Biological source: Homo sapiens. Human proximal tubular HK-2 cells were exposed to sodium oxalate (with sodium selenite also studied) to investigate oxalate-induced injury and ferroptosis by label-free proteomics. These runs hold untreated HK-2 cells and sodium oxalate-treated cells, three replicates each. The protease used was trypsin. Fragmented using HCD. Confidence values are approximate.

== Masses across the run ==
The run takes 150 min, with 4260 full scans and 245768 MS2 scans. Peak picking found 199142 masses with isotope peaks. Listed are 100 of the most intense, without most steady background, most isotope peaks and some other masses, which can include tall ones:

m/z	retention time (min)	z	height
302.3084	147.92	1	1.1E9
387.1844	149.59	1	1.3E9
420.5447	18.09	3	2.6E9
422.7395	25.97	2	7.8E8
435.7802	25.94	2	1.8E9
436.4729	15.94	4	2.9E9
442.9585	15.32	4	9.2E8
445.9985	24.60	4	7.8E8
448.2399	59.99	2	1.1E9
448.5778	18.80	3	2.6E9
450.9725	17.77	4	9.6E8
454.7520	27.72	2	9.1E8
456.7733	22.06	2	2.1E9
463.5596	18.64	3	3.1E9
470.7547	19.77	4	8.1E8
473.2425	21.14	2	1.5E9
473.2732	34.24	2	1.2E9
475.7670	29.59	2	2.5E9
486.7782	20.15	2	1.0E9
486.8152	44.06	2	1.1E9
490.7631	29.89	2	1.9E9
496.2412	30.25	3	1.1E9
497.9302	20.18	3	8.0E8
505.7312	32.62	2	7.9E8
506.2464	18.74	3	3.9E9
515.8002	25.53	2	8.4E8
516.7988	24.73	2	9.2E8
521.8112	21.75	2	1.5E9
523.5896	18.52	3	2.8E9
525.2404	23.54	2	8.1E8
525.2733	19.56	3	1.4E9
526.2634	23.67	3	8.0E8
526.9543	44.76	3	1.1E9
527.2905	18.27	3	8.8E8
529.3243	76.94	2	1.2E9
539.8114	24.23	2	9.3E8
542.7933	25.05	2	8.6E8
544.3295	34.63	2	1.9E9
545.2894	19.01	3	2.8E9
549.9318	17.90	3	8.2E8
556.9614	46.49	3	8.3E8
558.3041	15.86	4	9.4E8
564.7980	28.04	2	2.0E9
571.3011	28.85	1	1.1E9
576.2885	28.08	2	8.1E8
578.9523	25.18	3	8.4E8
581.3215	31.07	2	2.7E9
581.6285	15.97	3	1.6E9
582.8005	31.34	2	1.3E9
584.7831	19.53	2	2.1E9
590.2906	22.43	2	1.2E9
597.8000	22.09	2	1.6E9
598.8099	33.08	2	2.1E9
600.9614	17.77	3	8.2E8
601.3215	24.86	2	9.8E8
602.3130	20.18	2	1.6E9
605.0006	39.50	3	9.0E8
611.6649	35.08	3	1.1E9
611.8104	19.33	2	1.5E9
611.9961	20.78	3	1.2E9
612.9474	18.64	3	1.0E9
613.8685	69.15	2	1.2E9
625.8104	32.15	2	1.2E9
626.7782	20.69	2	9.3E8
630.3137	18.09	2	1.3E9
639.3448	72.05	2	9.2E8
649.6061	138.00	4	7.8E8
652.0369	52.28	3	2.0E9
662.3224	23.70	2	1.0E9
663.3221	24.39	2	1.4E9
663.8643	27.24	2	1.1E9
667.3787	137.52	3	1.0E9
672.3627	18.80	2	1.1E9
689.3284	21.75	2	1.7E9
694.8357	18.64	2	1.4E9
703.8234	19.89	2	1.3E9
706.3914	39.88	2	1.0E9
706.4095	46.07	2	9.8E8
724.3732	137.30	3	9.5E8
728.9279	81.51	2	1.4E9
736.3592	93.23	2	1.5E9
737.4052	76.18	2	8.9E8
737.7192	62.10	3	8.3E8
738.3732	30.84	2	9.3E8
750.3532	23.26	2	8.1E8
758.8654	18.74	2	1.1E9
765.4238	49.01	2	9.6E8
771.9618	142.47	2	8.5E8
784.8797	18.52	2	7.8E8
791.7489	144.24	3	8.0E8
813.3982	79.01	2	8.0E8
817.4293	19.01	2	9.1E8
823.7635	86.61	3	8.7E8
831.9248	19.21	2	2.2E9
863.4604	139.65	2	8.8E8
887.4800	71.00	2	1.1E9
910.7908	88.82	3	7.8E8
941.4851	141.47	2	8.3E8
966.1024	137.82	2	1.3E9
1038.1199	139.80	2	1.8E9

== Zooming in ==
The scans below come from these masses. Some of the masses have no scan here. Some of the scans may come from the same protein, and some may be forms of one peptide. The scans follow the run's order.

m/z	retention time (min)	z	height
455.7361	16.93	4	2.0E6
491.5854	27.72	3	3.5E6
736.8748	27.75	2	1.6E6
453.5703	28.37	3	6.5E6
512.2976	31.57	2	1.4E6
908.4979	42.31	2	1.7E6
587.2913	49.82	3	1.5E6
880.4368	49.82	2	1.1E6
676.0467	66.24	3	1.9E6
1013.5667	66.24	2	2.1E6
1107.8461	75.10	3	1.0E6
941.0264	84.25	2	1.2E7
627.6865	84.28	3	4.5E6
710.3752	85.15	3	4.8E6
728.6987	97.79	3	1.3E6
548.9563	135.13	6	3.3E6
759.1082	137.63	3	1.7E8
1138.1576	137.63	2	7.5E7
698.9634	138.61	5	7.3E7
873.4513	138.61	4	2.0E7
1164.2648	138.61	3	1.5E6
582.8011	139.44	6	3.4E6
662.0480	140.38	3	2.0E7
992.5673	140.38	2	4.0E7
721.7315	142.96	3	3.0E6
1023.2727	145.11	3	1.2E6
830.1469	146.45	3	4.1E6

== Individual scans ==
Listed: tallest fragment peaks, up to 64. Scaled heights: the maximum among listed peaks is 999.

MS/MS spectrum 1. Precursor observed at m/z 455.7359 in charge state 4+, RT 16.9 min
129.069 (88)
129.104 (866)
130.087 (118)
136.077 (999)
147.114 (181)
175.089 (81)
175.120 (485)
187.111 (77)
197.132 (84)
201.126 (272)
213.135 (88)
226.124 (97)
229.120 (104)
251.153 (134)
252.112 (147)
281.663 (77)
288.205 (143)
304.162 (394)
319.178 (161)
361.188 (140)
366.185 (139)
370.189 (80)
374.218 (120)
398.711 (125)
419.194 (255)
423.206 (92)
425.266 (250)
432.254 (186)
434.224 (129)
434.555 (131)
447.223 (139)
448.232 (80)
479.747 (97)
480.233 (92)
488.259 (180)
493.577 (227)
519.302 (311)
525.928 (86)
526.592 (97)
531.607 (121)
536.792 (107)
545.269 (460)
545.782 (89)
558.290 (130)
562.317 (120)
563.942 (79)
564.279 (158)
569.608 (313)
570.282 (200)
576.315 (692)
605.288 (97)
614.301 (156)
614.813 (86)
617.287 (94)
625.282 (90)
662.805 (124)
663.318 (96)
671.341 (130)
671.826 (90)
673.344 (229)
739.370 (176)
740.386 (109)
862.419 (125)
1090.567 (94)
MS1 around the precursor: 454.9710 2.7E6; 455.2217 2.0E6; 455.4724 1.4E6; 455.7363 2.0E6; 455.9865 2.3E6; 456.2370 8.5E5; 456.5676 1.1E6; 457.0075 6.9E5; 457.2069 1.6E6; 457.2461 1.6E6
Proposed peptide: IDLHNHDLGENHHLR
Match probability: 0.99
Peak assignments:
| m/z | ion |
|---|---|
| 175.120 | y1+ |
| 201.126 | a2+ |
| 213.135 | y3++ |
| 226.124 | y5+++ |
| 229.120 | b2+ |
| 281.663 | y4++ |
| 288.205 | y2+ |
| 423.206 | b7++ |
| 425.266 | y3+ |
| 479.747 | b8++ |
| 488.259 | y8++ |
| 493.577 | y12+++ |
| 545.782 | y9++ |
| 562.317 | y4+ |
| 569.608 | y14+++ |
| 605.288 | y10-H2O++ |
| 614.301 | y10++ |
| 662.805 | y11-NH3++ |
| 862.419 | y7+ |

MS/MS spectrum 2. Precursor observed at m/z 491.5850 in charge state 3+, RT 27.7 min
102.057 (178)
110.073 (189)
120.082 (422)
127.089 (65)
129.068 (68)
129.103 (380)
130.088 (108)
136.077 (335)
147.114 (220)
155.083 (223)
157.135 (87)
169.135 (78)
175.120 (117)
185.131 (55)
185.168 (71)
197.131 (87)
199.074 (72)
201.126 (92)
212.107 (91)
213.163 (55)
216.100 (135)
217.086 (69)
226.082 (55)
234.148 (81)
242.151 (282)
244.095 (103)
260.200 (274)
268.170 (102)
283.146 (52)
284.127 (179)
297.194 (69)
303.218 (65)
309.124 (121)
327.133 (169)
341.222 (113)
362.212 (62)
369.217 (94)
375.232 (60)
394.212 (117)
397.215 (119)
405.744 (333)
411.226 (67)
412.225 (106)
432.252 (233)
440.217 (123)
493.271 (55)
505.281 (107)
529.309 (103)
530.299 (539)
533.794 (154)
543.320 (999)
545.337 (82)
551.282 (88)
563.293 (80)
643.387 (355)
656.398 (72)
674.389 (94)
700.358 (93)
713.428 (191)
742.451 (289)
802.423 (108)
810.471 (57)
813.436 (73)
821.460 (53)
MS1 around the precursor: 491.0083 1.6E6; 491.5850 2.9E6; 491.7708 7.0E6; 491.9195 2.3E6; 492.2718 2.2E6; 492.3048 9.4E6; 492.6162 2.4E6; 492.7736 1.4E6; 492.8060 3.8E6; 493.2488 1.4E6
Proposed peptide: NEYGPVLHMPTSK
Match probability: 0.99
Peak assignments:
| m/z | ion |
|---|---|
| 102.057 | Imm-E |
| 110.073 | Imm-H |
| 129.103 | y1-H2O+ |
| 130.088 | y1-NH3+ |
| 136.077 | Imm-Y |
| 147.114 | y1+ |
| 216.100 | a2+ |
| 226.082 | b2-H2O+ |
| 234.148 | y2+ |
| 244.095 | b2+ |
| 432.252 | y4+ |
| 505.281 | y9++ |
| 533.794 | y10++ |
| 563.293 | y5+ |
| 700.358 | y6+ |
| 813.436 | y7+ |

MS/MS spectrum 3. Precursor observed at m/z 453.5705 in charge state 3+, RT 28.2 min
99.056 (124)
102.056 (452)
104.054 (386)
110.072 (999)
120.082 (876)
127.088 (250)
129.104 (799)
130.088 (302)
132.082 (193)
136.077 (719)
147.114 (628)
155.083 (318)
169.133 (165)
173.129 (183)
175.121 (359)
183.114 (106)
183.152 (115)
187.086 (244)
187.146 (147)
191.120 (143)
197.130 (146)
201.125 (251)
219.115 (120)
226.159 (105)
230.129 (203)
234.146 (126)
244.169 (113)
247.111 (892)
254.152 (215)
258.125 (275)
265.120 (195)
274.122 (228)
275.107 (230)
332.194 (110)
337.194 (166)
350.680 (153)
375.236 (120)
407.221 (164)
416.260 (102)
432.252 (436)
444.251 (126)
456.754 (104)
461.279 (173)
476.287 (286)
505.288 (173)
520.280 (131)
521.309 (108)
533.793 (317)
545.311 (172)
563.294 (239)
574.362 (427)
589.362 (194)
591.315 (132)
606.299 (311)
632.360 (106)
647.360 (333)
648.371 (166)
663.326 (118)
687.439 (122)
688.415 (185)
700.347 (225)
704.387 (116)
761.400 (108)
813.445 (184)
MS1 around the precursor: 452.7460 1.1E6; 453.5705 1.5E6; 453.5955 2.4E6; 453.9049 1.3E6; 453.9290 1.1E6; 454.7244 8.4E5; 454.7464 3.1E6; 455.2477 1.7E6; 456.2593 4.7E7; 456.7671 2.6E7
Against scan 2, the neutral mass is about 114.04 Da lighter. Recurring here: that scan's y1+, y2+, y4+, y5+, y6+, y7+, y9++ and y10++.
Proposed peptide: EYGPVLHMPTSK
Match probability: 0.99
Peak assignments:
| m/z | ion |
|---|---|
| 102.056 | a1+ |
| 104.054 | Imm-M |
| 110.072 | Imm-H |
| 129.104 | y1-H2O+ |
| 130.088 | y1-NH3+ |
| 136.077 | Imm-Y |
| 147.114 | y1+ |
| 234.146 | y2+ |
| 254.152 | internal GPV |
| 265.120 | a2+ |
| 275.107 | b2-H2O+ |
| 350.680 | y6++ |
| 407.221 | y7++ |
| 432.252 | y4+ |
| 456.754 | y8++ |
| 505.288 | y9++ |
| 533.793 | y10++ |
| 563.294 | y5+ |
| 700.347 | y6+ |
| 813.445 | y7+ |

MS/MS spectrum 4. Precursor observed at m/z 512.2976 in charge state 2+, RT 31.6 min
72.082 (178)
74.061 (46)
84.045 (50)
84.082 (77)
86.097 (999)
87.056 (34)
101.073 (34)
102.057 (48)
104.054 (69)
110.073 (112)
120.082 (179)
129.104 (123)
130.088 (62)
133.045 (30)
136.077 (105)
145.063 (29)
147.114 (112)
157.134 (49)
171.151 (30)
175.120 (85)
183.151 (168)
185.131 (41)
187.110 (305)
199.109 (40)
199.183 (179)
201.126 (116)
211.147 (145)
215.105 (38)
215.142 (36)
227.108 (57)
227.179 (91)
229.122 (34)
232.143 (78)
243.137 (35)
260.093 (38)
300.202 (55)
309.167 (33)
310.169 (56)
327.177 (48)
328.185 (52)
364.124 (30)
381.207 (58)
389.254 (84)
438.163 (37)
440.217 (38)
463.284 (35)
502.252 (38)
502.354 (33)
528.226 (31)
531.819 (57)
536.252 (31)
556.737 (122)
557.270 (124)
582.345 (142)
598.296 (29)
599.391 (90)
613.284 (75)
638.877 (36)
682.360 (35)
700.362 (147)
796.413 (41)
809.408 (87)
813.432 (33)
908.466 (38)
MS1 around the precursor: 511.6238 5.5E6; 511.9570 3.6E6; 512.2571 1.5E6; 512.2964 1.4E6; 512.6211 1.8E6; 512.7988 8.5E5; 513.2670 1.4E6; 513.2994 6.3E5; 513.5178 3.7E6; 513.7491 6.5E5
Proposed peptide: LPLPTPEEK
Match probability: 0.55
Not ruled out: another sequence or form, probability 0.45
Peak assignments:
| m/z | ion |
|---|---|
| 74.061 | Imm-T |
| 84.045 | Imm-E-H2O |
| 84.082 | Imm-K-NH3 |
| 86.097 | Imm-L/I |
| 102.057 | Imm-E |
| 129.104 | y1-H2O+ |
| 130.088 | y1-NH3+ |
| 147.114 | y1+ |
| 183.151 | a2+ |
| 211.147 | b2+ |
| 502.252 | y4+ |
| 682.360 | y6-H2O+ |
| 700.362 | y6+ |
| 796.413 | y7-NH3+ |
| 813.432 | y7+ |

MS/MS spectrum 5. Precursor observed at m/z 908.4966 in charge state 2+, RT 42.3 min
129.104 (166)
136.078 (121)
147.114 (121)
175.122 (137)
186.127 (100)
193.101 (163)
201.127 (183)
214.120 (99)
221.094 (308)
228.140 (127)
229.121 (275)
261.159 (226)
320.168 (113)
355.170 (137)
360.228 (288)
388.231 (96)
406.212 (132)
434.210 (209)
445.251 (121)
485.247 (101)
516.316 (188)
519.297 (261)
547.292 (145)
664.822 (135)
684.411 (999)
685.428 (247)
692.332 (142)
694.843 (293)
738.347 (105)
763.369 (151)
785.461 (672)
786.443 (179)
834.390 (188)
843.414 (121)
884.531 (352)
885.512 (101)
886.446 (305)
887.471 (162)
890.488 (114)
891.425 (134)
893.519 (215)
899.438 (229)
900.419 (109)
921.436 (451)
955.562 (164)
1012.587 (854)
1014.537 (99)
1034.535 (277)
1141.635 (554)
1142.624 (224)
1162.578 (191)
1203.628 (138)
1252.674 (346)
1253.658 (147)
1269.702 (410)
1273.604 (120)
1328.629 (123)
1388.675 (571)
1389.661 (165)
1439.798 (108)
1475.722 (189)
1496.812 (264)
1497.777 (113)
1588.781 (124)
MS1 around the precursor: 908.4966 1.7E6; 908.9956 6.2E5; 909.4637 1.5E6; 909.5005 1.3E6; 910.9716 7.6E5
Proposed peptide: GYVGGIQEGAVTPAGVVNK
Match probability: 0.99
Peak assignments:
| m/z | ion |
|---|---|
| 129.104 | y1-H2O+ |
| 136.078 | Imm-Y |
| 147.114 | y1+ |
| 186.127 | internal VN-CO |
| 193.101 | a2+ |
| 201.127 | internal VT |
| 214.120 | internal VN |
| 221.094 | b2+ |
| 261.159 | y2+ |
| 320.168 | b3+ |
| 360.228 | y3+ |
| 406.212 | a5+ |
| 434.210 | b5+ |
| 516.316 | y5+ |
| 519.297 | a6+ |
| 547.292 | b6+ |
| 684.411 | y7+ |
| 785.461 | y8+ |
| 843.414 | b9-H2O+ |
| 884.531 | y9+ |
| 955.562 | y10+ |
| 1012.587 | y11+ |
| 1141.635 | y12+ |
| 1252.674 | y13-NH3+ |
| 1269.702 | y13+ |
| 1439.798 | y15+ |
| 1496.812 | y16+ |

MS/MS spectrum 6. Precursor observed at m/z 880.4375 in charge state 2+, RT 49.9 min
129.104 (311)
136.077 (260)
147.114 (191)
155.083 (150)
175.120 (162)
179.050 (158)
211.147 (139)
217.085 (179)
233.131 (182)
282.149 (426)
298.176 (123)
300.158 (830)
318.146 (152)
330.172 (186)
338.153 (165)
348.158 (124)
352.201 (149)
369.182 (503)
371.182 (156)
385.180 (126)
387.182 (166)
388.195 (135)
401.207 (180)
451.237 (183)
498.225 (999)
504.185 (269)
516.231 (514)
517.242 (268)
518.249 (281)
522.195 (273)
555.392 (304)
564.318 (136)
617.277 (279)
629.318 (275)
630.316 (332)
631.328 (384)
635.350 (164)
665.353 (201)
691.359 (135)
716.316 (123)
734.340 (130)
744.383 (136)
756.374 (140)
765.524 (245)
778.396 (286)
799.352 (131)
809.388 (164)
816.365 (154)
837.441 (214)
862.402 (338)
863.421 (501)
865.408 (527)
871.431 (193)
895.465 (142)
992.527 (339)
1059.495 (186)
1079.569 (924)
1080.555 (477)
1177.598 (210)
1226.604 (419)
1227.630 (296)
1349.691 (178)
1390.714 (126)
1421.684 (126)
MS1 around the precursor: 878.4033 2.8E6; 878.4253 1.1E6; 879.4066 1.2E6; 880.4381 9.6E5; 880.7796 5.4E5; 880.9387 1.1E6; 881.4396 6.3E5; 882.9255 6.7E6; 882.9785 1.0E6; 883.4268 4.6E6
Proposed peptide: SEGPYFSLTSTEQSVK
Match probability: 0.90
Peak assignments:
| m/z | ion |
|---|---|
| 129.104 | y1-H2O+ |
| 136.077 | Imm-Y |
| 147.114 | y1+ |
| 217.085 | b2+ |
| 691.359 | y6+ |
| 778.396 | y7+ |
| 862.402 | y8-NH3+ |
| 871.431 | precursor-H2O++ |
| 992.527 | y9+ |
| 1079.569 | y10+ |
| 1226.604 | y11+ |

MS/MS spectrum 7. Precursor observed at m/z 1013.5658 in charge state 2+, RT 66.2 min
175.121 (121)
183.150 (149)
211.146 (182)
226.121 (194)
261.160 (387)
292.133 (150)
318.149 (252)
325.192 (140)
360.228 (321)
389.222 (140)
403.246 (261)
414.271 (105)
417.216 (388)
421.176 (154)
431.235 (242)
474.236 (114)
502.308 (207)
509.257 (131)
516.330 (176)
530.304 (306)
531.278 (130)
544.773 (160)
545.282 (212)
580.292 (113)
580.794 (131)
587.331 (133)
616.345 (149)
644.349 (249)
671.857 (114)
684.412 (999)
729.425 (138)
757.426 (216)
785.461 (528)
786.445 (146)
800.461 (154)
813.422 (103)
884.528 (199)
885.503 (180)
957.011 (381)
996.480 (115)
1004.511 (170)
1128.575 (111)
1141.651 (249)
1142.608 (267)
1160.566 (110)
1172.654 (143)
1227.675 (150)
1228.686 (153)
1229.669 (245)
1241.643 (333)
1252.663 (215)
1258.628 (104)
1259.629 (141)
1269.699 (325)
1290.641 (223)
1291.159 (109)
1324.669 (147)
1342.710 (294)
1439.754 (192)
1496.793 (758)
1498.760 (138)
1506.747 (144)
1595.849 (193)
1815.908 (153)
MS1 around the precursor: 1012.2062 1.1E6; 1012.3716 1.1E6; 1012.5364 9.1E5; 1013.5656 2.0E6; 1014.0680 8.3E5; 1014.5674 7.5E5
Relative to scan 5, the neutral mass is about 210.14 Da heavier. The peaks in common include scan 5's y2+, y3+, y7+, y8+, y9+, y12+, y13+ and y16+. Moved by the same mass: scan 5's b2+ to 431.235 (b4+ here), b3+ to 530.304 (b5+ here), b5+ to 644.349 (b7+ here), b6+ to 757.426 (b8+ here).
Proposed peptide: LPGYVGGIQEGAVTPAGVVNK
Match probability: 0.99
Peak assignments:
| m/z | ion |
|---|---|
| 183.150 | a2+ |
| 211.146 | b2+ |
| 226.121 | internal PAG |
| 261.160 | y2+ |
| 318.149 | internal PGY |
| 325.192 | internal PAGV |
| 360.228 | y3+ |
| 417.216 | internal PGYV |
| 431.235 | b4+ |
| 474.236 | internal PGYVG |
| 502.308 | a5+ |
| 516.330 | y5+ |
| 530.304 | b5+ |
| 587.331 | b6+ |
| 644.349 | b7+ |
| 684.412 | y7+ |
| 757.426 | b8+ |
| 785.461 | y8+ |
| 884.528 | y9+ |
| 885.503 | b9+ |
| 957.011 | y20++ |
| 1141.651 | y12+ |
| 1142.608 | b12+ |
| 1241.643 | b13+ |
| 1252.663 | y13-NH3+ |
| 1269.699 | y13+ |
| 1342.710 | b14+ |
| 1439.754 | b15+ |
| 1496.793 | y16+ |

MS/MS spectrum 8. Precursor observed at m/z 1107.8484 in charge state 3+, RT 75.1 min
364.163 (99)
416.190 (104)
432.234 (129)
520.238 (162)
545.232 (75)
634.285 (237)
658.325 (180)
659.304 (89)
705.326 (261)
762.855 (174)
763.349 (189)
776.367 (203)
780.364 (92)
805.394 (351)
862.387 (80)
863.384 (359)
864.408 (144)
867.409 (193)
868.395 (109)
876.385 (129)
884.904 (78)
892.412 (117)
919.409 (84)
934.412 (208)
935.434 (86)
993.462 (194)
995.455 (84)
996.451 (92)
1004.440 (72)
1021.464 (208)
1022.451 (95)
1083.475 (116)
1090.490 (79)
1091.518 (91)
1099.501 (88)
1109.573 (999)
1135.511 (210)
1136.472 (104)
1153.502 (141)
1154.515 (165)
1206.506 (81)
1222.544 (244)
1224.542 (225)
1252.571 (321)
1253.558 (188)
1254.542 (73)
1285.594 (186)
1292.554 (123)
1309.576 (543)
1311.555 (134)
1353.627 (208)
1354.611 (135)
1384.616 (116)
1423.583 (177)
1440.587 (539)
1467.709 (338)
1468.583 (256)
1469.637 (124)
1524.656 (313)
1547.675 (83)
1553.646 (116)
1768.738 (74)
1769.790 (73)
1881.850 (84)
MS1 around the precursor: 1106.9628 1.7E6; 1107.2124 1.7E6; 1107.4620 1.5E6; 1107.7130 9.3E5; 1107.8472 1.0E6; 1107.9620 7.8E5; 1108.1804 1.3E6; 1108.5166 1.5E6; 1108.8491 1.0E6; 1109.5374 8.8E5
Proposed peptide: RGSDELFSTC[Carbamidomethyl]VTNGPFIMSSNSASAANGNDSK
Match probability: 0.99
Peak assignments:
| m/z | ion |
|---|---|
| 416.190 | b4+ |
| 520.238 | y5+ |
| 545.232 | b5+ |
| 634.285 | y6+ |
| 658.325 | b6+ |
| 705.326 | y7+ |
| 762.855 | b14++ |
| 776.367 | y8+ |
| 805.394 | b7+ |
| 863.384 | y9+ |
| 876.385 | b16-NH3++ |
| 884.904 | b16++ |
| 892.412 | b8+ |
| 919.409 | y19-NH3++ |
| 934.412 | y10+ |
| 993.462 | b9+ |
| 1004.440 | y11-NH3+ |
| 1021.464 | y11+ |
| 1135.511 | y12+ |
| 1136.472 | b10-NH3+ |
| 1153.502 | b10+ |
| 1154.515 | b10+ 13C |
| 1222.544 | y13+ |
| 1252.571 | b11+ |
| 1292.554 | y14-NH3+ |
| 1309.576 | y14+ |
| 1353.627 | b12+ |
| 1423.583 | y15-NH3+ |
| 1440.587 | y15+ |
| 1524.656 | b14+ |
| 1881.850 | b17+ |

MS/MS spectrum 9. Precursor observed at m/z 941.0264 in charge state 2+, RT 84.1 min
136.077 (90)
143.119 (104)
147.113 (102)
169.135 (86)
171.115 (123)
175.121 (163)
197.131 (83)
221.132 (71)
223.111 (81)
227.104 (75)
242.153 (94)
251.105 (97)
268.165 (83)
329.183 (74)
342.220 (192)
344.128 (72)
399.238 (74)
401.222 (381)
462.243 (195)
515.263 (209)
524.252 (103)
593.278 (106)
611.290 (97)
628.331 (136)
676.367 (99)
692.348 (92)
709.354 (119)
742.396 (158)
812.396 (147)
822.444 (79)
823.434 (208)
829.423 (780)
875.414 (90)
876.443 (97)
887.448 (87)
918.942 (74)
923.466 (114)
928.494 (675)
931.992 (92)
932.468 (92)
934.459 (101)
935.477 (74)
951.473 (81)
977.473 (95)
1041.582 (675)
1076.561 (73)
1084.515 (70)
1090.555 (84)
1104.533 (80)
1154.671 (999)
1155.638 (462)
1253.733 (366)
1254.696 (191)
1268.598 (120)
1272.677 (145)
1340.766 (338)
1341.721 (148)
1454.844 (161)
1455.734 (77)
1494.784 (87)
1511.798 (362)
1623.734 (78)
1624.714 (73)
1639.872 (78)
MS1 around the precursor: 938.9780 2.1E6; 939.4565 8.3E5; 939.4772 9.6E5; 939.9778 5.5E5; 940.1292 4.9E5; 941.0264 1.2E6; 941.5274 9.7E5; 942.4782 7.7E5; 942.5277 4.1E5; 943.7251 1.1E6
Proposed peptide: GLAGAGNSVLLVSNLNPER
Match probability: 0.99
Peak assignments:
| m/z | ion |
|---|---|
| 143.119 | a2+ |
| 171.115 | b2+ |
| 175.121 | y1+ |
| 227.104 | internal PE |
| 242.153 | b3+ |
| 401.222 | y3+ |
| 515.263 | y4+ |
| 524.252 | b7-NH3+ |
| 611.290 | b8-NH3+ |
| 742.396 | y6+ |
| 812.396 | y7-NH3+ |
| 822.444 | b10-H2O+ |
| 823.434 | b10-NH3+ |
| 829.423 | y7+ |
| 928.494 | y8+ |
| 1041.582 | y9+ |
| 1154.671 | y10+ |
| 1253.733 | y11+ |
| 1340.766 | y12+ |
| 1494.784 | y14-NH3+ |
| 1639.872 | y16+ |

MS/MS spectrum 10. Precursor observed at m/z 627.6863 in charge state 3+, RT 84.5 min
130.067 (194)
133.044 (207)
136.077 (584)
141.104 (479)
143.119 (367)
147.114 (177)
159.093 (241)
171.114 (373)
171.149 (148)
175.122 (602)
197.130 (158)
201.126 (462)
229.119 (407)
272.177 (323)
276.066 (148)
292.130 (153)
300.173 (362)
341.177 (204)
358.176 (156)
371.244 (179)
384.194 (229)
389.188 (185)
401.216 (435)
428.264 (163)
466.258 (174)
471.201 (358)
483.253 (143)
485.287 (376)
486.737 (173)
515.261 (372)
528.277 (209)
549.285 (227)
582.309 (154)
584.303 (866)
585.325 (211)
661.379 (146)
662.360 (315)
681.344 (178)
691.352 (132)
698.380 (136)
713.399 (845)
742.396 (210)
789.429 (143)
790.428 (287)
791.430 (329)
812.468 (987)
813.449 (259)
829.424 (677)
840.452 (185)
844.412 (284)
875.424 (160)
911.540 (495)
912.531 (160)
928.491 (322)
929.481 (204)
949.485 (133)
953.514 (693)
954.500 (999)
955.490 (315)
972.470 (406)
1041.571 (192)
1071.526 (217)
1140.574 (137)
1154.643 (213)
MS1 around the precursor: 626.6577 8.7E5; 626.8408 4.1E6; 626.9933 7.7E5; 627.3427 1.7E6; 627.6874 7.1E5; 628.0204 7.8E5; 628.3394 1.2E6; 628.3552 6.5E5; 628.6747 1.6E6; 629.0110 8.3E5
The same neutral mass as scan 9, in a different charge state and at about the same time. Shared peaks include scan 9's b2+, y1+, y3+, y4+, y6+, y7+, y8+ and y9+.
Proposed peptide: GLAGAGNSVLLVSNLNPER
Match probability: 0.99
Peak assignments:
| m/z | ion |
|---|---|
| 143.119 | a2+ |
| 171.114 | b2+ |
| 175.122 | y1+ |
| 358.176 | internal GNSV |
| 384.194 | y3-NH3+ |
| 401.216 | y3+ |
| 515.261 | y4+ |
| 662.360 | y12-NH3++ |
| 742.396 | y6+ |
| 812.468 | a10+ |
| 829.424 | y7+ |
| 840.452 | b10+ |
| 928.491 | y8+ |
| 1041.571 | y9+ |
| 1154.643 | y10+ |

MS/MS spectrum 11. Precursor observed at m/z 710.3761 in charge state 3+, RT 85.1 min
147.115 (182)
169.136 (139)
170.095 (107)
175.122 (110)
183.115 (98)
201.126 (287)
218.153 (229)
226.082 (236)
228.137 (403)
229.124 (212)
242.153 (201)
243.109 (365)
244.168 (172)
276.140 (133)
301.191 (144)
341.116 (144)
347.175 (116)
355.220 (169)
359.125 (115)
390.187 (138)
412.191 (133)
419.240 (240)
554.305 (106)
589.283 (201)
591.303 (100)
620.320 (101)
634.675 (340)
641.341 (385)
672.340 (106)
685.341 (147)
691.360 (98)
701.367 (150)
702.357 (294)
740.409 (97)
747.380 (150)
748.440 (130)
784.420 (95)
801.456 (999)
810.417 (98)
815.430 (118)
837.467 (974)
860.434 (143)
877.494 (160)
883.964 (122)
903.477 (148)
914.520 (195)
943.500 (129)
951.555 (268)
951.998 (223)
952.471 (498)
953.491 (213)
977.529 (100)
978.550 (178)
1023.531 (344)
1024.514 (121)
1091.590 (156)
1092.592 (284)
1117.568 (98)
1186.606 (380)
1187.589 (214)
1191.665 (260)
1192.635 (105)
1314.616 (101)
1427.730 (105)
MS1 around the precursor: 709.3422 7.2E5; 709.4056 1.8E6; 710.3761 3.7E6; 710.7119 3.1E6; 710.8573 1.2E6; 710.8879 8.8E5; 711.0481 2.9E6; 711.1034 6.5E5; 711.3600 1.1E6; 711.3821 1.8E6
Proposed peptide: NQFQALLQYADPVSAQHAK
Match probability: 0.99
Peak assignments:
| m/z | ion |
|---|---|
| 147.115 | y1+ |
| 201.126 | y2-NH3+ |
| 218.153 | y2+ |
| 226.082 | b2-NH3+ |
| 243.109 | b2+ |
| 347.175 | internal FQA |
| 390.187 | b3+ |
| 419.240 | y8++ |
| 554.305 | y5+ |
| 589.283 | b5+ |
| 620.320 | internal PVSAQH |
| 641.341 | y6+ |
| 685.341 | b6-NH3+ |
| 702.357 | b6+ |
| 740.409 | y7+ |
| 815.430 | b7+ |
| 837.467 | y8+ |
| 943.500 | b8+ |
| 952.471 | y9+ |
| 1023.531 | y10+ |
| 1186.606 | y11+ |
| 1427.730 | y13+ |

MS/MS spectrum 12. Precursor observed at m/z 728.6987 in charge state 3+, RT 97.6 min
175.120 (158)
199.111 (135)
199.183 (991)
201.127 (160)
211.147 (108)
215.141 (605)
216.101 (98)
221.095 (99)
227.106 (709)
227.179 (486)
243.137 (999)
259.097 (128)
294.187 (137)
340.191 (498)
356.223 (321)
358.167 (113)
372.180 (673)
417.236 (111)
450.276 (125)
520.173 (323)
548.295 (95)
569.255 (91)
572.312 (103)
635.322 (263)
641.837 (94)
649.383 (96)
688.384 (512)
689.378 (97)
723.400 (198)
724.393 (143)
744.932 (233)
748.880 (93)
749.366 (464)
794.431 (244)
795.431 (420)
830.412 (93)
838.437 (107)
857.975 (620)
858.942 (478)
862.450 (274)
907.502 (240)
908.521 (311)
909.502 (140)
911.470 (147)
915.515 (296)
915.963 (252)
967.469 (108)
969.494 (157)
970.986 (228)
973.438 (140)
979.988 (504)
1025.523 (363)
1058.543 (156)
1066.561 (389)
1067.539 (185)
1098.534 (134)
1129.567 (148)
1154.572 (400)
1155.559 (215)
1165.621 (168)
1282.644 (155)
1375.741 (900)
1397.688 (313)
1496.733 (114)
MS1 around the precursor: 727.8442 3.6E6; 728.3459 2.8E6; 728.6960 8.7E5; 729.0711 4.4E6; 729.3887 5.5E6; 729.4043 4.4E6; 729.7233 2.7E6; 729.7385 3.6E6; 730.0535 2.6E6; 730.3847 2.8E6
Proposed peptide: HAC[Carbamidomethyl]SLFQELESDIQLTHR
Match probability: 0.70
Not ruled out: another sequence or form, probability 0.30
Peak assignments:
| m/z | ion |
|---|---|
| 175.120 | y1+ |
| 569.255 | b5+ |
| 969.494 | y8+ |
| 973.438 | b8+ |
| 979.988 | y16-NH3++ |
| 1098.534 | y9+ |

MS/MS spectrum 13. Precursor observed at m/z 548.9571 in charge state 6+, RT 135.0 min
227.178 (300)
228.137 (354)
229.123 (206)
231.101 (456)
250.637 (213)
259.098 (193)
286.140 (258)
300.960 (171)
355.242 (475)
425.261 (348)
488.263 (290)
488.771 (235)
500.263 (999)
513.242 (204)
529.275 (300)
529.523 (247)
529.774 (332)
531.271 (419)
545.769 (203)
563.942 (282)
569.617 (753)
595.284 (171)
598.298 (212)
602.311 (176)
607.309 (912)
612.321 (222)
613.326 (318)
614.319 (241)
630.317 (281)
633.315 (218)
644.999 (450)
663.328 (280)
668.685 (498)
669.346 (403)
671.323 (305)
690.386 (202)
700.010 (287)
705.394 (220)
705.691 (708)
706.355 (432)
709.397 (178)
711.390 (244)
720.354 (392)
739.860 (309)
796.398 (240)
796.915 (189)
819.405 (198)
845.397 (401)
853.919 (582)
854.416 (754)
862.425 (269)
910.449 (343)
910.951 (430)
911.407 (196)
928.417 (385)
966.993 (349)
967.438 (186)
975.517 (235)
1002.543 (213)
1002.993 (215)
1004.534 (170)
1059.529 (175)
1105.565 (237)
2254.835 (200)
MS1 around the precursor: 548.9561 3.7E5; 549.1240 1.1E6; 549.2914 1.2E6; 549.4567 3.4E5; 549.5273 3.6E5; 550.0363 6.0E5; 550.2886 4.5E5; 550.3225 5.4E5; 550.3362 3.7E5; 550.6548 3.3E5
Relative to scan 1, the neutral mass is about 1468.78 Da heavier. The peaks in common include that scan's y3+, y7+, y8++, y9++ and y14+++.
Proposed peptide: LIQMGSVEEAVQALIDLHNHDLGENHHLR
Match probability: 0.90
Peak assignments:
| m/z | ion |
|---|---|
| 227.178 | b2+ |
| 286.140 | internal DLG |
| 425.261 | y3+ |
| 488.263 | y8++ |
| 531.271 | y13+++ |
| 545.769 | y9++ |
| 569.617 | y14+++ |
| 607.309 | y15+++ |
| 612.321 | b6-H2O+ |
| 630.317 | b6+ |
| 644.999 | y16+++ |
| 668.685 | y17+++ |
| 671.323 | y11++ |
| 711.390 | b7-H2O+ |
| 739.860 | y12++ |
| 796.398 | y13++ |
| 845.397 | y7-NH3+ |
| 853.919 | y14++ |
| 854.416 | y14++ 13C |
| 862.425 | y7+ |
| 910.449 | y15++ |
| 910.951 | y15++ 13C |
| 966.993 | y16++ |
| 975.517 | y8+ |

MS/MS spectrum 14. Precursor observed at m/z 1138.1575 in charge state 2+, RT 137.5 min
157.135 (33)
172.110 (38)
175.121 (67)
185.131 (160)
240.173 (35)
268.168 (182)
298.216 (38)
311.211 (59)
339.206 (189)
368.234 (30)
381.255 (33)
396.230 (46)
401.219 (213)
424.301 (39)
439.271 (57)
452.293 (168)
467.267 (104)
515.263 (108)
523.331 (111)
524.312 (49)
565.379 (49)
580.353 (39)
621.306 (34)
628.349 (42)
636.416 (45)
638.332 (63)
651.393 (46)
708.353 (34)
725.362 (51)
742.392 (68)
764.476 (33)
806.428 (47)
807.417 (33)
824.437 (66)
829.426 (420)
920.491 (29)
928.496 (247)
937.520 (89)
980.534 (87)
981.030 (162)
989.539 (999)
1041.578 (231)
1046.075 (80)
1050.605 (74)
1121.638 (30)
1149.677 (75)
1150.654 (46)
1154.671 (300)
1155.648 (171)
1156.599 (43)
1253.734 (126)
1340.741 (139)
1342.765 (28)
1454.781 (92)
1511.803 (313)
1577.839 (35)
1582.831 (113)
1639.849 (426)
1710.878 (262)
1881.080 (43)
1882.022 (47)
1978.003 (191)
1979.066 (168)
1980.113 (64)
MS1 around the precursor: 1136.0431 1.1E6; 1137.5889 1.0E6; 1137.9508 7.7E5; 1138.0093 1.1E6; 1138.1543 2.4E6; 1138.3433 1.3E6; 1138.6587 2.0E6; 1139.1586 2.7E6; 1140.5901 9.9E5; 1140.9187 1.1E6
Compared with scan 9, this peptide measures about 394.26 Da heavier. Shared peaks include scan 9's y3+, y4+, y6+, y7+, y8+, y9+, y10+ and y11+. Moved by the same mass: that scan's b2+ to 565.379 (b6+ here), b3+ to 636.416 (b7+ here).
Proposed peptide: IAIPGLAGAGNSVLLVSNLNPER
Match probability: 0.99
Peak assignments:
| m/z | ion |
|---|---|
| 157.135 | a2+ |
| 175.121 | y1+ |
| 185.131 | b2+ |
| 268.168 | internal IPG |
| 298.216 | b3+ |
| 339.206 | internal AIPG |
| 381.255 | internal IPGL |
| 396.230 | internal PGLAG |
| 401.219 | y3+ |
| 452.293 | b5+ |
| 467.267 | internal PGLAGA |
| 515.263 | y4+ |
| 565.379 | b6+ |
| 628.349 | y5+ |
| 636.416 | b7+ |
| 725.362 | y6-NH3+ |
| 742.392 | y6+ |
| 764.476 | b9+ |
| 829.426 | y7+ |
| 928.496 | y8+ |
| 980.534 | y20-H2O++ |
| 981.030 | y20-NH3++ |
| 989.539 | y20++ |
| 1041.578 | y9+ |
| 1121.638 | b13+ |
| 1154.671 | y10+ |
| 1253.734 | y11+ |

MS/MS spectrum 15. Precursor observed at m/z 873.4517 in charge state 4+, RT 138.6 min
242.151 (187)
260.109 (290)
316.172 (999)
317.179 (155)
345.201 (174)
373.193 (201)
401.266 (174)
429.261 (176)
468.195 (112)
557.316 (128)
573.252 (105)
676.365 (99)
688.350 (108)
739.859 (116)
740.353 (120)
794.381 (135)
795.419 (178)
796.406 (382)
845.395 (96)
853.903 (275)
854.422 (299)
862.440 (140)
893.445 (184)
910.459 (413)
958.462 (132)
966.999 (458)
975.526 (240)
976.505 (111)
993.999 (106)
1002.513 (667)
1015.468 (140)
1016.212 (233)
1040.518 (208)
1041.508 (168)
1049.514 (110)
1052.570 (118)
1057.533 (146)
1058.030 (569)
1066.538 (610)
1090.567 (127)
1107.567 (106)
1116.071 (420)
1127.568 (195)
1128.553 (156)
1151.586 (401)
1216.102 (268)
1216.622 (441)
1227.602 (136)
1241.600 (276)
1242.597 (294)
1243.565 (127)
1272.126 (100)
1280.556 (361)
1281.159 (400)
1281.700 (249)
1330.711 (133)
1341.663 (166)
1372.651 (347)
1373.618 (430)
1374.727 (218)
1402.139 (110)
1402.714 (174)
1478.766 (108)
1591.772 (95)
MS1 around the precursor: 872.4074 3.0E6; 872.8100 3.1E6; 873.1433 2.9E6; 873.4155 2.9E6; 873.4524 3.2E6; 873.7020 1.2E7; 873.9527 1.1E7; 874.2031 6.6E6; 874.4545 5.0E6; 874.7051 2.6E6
Compared with scan 13, the neutral mass is about 202.08 Da heavier. Shared peaks include scan 13's y7+, y8+, y12++, y13++, y14++, y15++ and y16++. Moved by the same mass: that scan's b2+ to 429.261 (b4+ here).
Proposed peptide: MALIQMGSVEEAVQALIDLHNHDLGENHHLR
Match probability: 0.99
Peak assignments:
| m/z | ion |
|---|---|
| 242.151 | internal IQ |
| 260.109 | internal QM |
| 316.172 | b3+ |
| 373.193 | internal IQM |
| 429.261 | b4+ |
| 557.316 | b5+ |
| 676.365 | y5+ |
| 688.350 | b6+ |
| 739.859 | y12++ |
| 796.406 | y13++ |
| 845.395 | y7-NH3+ |
| 853.903 | y14++ |
| 862.440 | y7+ |
| 910.459 | y15++ |
| 958.462 | y16-NH3++ |
| 966.999 | y16++ |
| 975.526 | y8+ |
| 993.999 | y17-NH3++ |
| 1002.513 | y17++ |
| 1057.533 | y18-H2O++ |
| 1058.030 | y18-NH3++ |
| 1066.538 | y18++ |
| 1107.567 | y19-NH3++ |
| 1116.071 | y19++ |
| 1151.586 | y20++ |
| 1216.102 | y21++ |
| 1227.602 | y10+ |
| 1242.597 | b12-H2O+ |
| 1243.565 | b12-NH3+ |
| 1272.126 | y22-NH3++ |
| 1341.663 | y11+ |
| 1591.772 | y13+ |

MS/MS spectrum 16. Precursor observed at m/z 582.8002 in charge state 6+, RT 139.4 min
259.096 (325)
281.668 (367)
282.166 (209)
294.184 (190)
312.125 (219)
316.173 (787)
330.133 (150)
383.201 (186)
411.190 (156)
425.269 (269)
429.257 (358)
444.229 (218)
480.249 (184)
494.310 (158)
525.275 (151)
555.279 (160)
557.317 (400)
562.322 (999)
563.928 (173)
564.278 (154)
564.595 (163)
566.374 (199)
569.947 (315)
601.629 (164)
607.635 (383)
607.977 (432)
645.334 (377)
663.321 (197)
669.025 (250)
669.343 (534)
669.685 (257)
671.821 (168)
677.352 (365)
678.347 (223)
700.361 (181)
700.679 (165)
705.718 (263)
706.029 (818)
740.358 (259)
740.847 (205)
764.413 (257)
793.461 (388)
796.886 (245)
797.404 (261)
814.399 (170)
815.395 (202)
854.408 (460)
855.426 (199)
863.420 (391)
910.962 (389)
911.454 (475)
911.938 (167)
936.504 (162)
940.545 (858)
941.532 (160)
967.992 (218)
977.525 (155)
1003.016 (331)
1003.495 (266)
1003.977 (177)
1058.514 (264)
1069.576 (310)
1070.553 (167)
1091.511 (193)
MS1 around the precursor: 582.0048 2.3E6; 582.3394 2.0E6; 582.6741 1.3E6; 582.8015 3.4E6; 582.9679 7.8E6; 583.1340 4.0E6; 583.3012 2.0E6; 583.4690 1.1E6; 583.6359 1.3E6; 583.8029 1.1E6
Relative to scan 15, the neutral mass is about 0.98 Da heavier. Shared peaks include that scan's b3+, b4+ and b5+. Shifted by that mass, divided by the ion's charge: that scan's y5+ to 677.352, y7+ to 863.420, y12++ to 740.358, y13++ to 796.886, y14++ to 854.408.
Proposed peptide: MALIQMGSVEEAVQALIDLHNHDLGEN[Deamidated]HHLR
Match probability: 0.98
Peak assignments:
| m/z | ion |
|---|---|
| 281.668 | y4++ |
| 312.125 | internal EEA-H2O |
| 316.173 | b3+ |
| 330.133 | internal EEA |
| 425.269 | y3+ |
| 429.257 | b4+ |
| 480.249 | y8-NH3++ |
| 557.317 | b5+ |
| 562.322 | y4+ |
| 569.947 | y14+++ |
| 607.635 | y15+++ |
| 645.334 | y16+++ |
| 663.321 | y11-NH3++ |
| 669.025 | y17+++ |
| 671.821 | y11++ |
| 677.352 | y5+ |
| 740.358 | y12++ |
| 796.886 | y13++ |
| 814.399 | b8-H2O+ |
| 815.395 | b8-NH3+ |
| 854.408 | y14++ |
| 863.420 | y7+ |
| 910.962 | y15++ |
| 1003.016 | y17++ |
| 1058.514 | y18-NH3++ |

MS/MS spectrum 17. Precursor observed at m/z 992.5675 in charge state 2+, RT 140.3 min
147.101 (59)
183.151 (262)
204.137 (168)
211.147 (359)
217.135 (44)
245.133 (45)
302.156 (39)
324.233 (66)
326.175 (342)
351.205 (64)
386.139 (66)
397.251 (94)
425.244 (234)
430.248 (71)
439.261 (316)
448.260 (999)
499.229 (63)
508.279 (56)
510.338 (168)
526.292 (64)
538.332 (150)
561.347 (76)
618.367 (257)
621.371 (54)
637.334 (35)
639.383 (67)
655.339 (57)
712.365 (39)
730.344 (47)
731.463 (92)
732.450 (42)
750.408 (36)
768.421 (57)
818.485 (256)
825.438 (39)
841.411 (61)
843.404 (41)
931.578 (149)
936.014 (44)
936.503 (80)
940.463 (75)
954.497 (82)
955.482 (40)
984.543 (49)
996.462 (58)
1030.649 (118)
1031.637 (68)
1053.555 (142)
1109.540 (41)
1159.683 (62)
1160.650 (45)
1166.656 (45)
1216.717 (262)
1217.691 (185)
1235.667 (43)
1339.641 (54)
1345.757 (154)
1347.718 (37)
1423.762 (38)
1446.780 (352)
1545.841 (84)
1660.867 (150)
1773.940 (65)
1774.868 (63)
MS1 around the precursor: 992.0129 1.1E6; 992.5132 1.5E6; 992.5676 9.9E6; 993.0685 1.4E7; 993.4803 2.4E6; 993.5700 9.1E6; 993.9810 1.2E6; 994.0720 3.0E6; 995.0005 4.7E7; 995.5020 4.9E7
Proposed peptide: LPIDVTEGEVISLGLPFGK
Match probability: 0.99
Peak assignments:
| m/z | ion |
|---|---|
| 183.151 | a2+ |
| 204.137 | y2+ |
| 211.147 | b2+ |
| 217.135 | internal PF-CO |
| 245.133 | internal PF |
| 324.233 | b3+ |
| 326.175 | internal PID |
| 351.205 | y3+ |
| 425.244 | internal PIDV |
| 430.248 | y4-H2O+ |
| 439.261 | b4+ |
| 448.260 | y4+ |
| 510.338 | a5+ |
| 526.292 | internal PIDVT |
| 538.332 | b5+ |
| 561.347 | y5+ |
| 618.367 | y6+ |
| 621.371 | b6-H2O+ |
| 639.383 | b6+ |
| 655.339 | internal PIDVTE |
| 731.463 | y7+ |
| 750.408 | b7-H2O+ |
| 768.421 | b7+ |
| 818.485 | y8+ |
| 825.438 | b8+ |
| 931.578 | y9+ |
| 936.014 | y18++ |
| 954.497 | b9+ |
| 1030.649 | y10+ |
| 1053.555 | b10+ |
| 1159.683 | y11+ |
| 1166.656 | b11+ |
| 1216.717 | y12+ |
| 1235.667 | b12-H2O+ |
| 1345.757 | y13+ |
| 1423.762 | b14+ |
| 1446.780 | y14+ |
| 1545.841 | y15+ |
| 1660.867 | y16+ |
| 1773.940 | y17+ |

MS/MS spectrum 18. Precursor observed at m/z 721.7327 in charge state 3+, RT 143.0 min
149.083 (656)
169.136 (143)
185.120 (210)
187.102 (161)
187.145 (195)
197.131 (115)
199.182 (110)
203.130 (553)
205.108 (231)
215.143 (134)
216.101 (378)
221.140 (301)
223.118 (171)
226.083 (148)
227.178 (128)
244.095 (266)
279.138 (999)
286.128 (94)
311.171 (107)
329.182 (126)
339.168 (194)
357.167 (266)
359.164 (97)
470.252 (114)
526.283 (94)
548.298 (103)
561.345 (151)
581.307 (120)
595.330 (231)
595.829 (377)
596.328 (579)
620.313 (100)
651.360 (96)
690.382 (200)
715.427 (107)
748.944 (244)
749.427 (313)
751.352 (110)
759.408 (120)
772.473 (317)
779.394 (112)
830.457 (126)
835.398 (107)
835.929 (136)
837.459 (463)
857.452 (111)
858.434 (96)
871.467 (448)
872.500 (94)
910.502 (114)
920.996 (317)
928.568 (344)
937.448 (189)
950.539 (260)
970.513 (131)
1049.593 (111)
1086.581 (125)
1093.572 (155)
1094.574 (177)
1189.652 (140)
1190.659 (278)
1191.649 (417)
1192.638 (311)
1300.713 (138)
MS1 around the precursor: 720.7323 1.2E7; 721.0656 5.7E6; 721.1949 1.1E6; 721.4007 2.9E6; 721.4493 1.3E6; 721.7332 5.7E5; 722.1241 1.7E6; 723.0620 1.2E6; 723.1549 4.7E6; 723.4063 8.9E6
Proposed peptide: ENLFYPVTLDVLHQIFSK
Match probability: 0.65
Not ruled out: another sequence or form, probability 0.35
Peak assignments:
| m/z | ion |
|---|---|
| 216.101 | a2+ |
| 226.083 | b2-H2O+ |
| 244.095 | b2+ |
| 329.182 | a3+ |
| 339.168 | b3-H2O+ |
| 759.408 | y6+ |
| 830.457 | y14++ |
| 872.500 | y7+ |
| 1086.581 | y9+ |
| 1300.713 | y11+ |

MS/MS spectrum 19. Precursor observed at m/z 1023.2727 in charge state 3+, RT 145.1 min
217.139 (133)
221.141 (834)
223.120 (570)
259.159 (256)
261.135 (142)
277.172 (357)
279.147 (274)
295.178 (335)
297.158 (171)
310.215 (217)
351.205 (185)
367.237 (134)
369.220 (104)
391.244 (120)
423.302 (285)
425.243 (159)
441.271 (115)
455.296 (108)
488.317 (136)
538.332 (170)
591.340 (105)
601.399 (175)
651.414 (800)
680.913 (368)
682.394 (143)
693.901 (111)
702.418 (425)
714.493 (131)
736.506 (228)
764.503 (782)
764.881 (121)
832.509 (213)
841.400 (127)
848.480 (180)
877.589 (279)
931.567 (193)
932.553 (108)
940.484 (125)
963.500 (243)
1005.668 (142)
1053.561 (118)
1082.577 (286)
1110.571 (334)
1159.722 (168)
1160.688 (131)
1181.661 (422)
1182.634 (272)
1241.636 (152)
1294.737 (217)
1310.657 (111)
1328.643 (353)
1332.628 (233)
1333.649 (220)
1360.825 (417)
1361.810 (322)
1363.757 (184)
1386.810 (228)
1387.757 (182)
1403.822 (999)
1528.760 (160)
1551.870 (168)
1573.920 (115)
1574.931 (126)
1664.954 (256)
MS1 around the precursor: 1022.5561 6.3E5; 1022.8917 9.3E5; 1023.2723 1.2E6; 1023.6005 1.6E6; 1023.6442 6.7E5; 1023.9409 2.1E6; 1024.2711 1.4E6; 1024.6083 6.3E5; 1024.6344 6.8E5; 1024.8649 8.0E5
Proposed peptide: KLPIDVTEGEVISLGLPFGK[Carbamyl]VTNLLMLK
Match probability: 0.35
Not ruled out: another sequence or form, probability 0.65
Peak assignments:
| m/z | ion |
|---|---|
| 391.244 | y3+ |
| 425.243 | internal PIDV |
| 591.340 | b11++ |
| 682.394 | b13-H2O++ |
| 693.901 | y12-NH3++ |
| 702.418 | y12++ |
| 832.509 | y7+ |
| 931.567 | y8+ |
| 1082.577 | b10+ |
| 1181.661 | b11+ |
| 1294.737 | b12+ |
| 1363.757 | b13-H2O+ |
| 1386.810 | y12-NH3+ |
| 1403.822 | y12+ |
| 1551.870 | b15+ |
| 1573.920 | y14+ |
| 1574.931 | y14+ 13C |
| 1664.954 | b16+ |

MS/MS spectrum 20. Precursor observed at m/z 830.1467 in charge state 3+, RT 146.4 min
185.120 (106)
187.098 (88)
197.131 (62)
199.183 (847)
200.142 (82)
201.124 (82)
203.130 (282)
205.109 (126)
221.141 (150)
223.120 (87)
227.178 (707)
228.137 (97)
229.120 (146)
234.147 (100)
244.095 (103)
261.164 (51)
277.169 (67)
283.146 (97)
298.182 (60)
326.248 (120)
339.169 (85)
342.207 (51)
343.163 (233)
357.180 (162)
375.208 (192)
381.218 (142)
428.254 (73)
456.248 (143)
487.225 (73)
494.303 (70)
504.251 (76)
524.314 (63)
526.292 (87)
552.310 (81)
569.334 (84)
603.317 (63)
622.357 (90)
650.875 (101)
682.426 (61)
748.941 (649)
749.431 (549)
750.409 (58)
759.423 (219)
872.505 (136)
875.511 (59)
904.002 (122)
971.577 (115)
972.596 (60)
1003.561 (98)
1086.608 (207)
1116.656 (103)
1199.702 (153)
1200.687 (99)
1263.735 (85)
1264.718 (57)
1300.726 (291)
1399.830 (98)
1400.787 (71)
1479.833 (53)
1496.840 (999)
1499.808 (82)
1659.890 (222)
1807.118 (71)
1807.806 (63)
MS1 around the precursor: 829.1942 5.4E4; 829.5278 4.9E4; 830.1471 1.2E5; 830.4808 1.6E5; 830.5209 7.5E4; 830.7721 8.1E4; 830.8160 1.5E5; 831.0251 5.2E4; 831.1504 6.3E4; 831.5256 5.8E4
Proposed peptide: IIVENLFYPVTLDVLHQIFSK
Match probability: 0.99
Peak assignments:
| m/z | ion |
|---|---|
| 197.131 | internal PV |
| 199.183 | a2+ |
| 200.142 | internal NL-CO |
| 201.124 | internal VT |
| 227.178 | b2+ |
| 228.137 | internal NL |
| 229.120 | internal VE |
| 234.147 | y2+ |
| 244.095 | internal EN |
| 261.164 | internal LF |
| 298.182 | internal PVT |
| 326.248 | b3+ |
| 339.169 | internal ENL-H2O |
| 342.207 | internal IVE |
| 343.163 | internal VEN |
| 357.180 | internal ENL |
| 375.208 | internal NLF |
| 381.218 | y3+ |
| 456.248 | internal IVEN |
| 494.303 | y4+ |
| 504.251 | internal ENLF |
| 526.292 | internal PVTLD |
| 552.310 | b5-NH3+ |
| 569.334 | b5+ |
| 622.357 | y5+ |
| 650.875 | y11++ |
| 682.426 | b6+ |
| 748.941 | y13++ |
| 759.423 | y6+ |
| 872.505 | y7+ |
| 904.002 | y15++ |
| 971.577 | y8+ |
| 1086.608 | y9+ |
| 1199.702 | y10+ |
| 1300.726 | y11+ |
| 1399.830 | y12+ |
| 1479.833 | y13-NH3+ |
| 1496.840 | y13+ |
| 1499.808 | b13-H2O+ |

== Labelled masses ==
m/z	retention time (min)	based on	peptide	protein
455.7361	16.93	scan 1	IDLHNHDLGENHHLR	PTBP1
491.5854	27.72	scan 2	NEYGPVLHMPTSK	PLRG1
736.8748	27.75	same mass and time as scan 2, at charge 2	NEYGPVLHMPTSK	PLRG1
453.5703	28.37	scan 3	EYGPVLHMPTSK	PLRG1
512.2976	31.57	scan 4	LPLPTPEEK (uncertain)	NHS (or a close relative), if the peptide is right
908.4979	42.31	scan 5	GYVGGIQEGAVTPAGVVNK	DHCR7
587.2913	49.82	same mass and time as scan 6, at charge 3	SEGPYFSLTSTEQSVK	NID2
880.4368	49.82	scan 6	SEGPYFSLTSTEQSVK	NID2
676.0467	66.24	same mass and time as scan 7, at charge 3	LPGYVGGIQEGAVTPAGVVNK	DHCR7
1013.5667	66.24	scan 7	LPGYVGGIQEGAVTPAGVVNK	DHCR7
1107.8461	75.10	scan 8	RGSDELFSTC[Carbamidomethyl]VTNGPFIMSSNSASAANGNDSK	PTBP1
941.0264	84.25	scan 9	GLAGAGNSVLLVSNLNPER	PTBP1
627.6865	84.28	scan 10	GLAGAGNSVLLVSNLNPER	PTBP1
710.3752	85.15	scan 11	NQFQALLQYADPVSAQHAK	PTBP1
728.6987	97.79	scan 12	HAC[Carbamidomethyl]SLFQELESDIQLTHR (uncertain)	NHS, if the peptide is right
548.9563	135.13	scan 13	LIQMGSVEEAVQALIDLHNHDLGENHHLR	PTBP1
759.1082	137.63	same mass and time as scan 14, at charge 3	IAIPGLAGAGNSVLLVSNLNPER	PTBP1
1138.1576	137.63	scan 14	IAIPGLAGAGNSVLLVSNLNPER	PTBP1
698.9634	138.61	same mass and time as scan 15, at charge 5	MALIQMGSVEEAVQALIDLHNHDLGENHHLR	PTBP1
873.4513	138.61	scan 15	MALIQMGSVEEAVQALIDLHNHDLGENHHLR	PTBP1
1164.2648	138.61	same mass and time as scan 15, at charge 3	MALIQMGSVEEAVQALIDLHNHDLGENHHLR	PTBP1
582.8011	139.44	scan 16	MALIQMGSVEEAVQALIDLHNHDLGEN[Deamidated]HHLR	PTBP1
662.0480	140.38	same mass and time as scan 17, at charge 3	LPIDVTEGEVISLGLPFGK	PTBP1
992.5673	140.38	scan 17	LPIDVTEGEVISLGLPFGK	PTBP1
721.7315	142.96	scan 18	ENLFYPVTLDVLHQIFSK (uncertain)	PTBP1, if the peptide is right
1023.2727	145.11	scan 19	KLPIDVTEGEVISLGLPFGK[Carbamyl]VTNLLMLK (only a guess)	PTBP1, if the peptide is right
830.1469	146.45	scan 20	IIVENLFYPVTLDVLHQIFSK	PTBP1

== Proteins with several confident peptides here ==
- Scans 1, 8, 9, 10, 11, 13, 14, 15, 16, 17 and 20: 9 peptides of Polypyrimidine tract-binding protein 1 (PTBP1, P26599). These scans cover residues 14-45, 66-84, 186-206, 220-238, 352-374 and 519-549 of its 557 residues. Scans 18 and 19 may belong here too.
- Scans 2 and 3: 2 peptides of Pleiotropic regulator 1 (PLRG1, O43660). These scans cover residues 50-62 of its 514 residues.
- Scans 5 and 7: 2 peptides of 7-dehydrocholesterol reductase (DHCR7, Q9UBM7). These scans cover residues 122-142 of its 475 residues.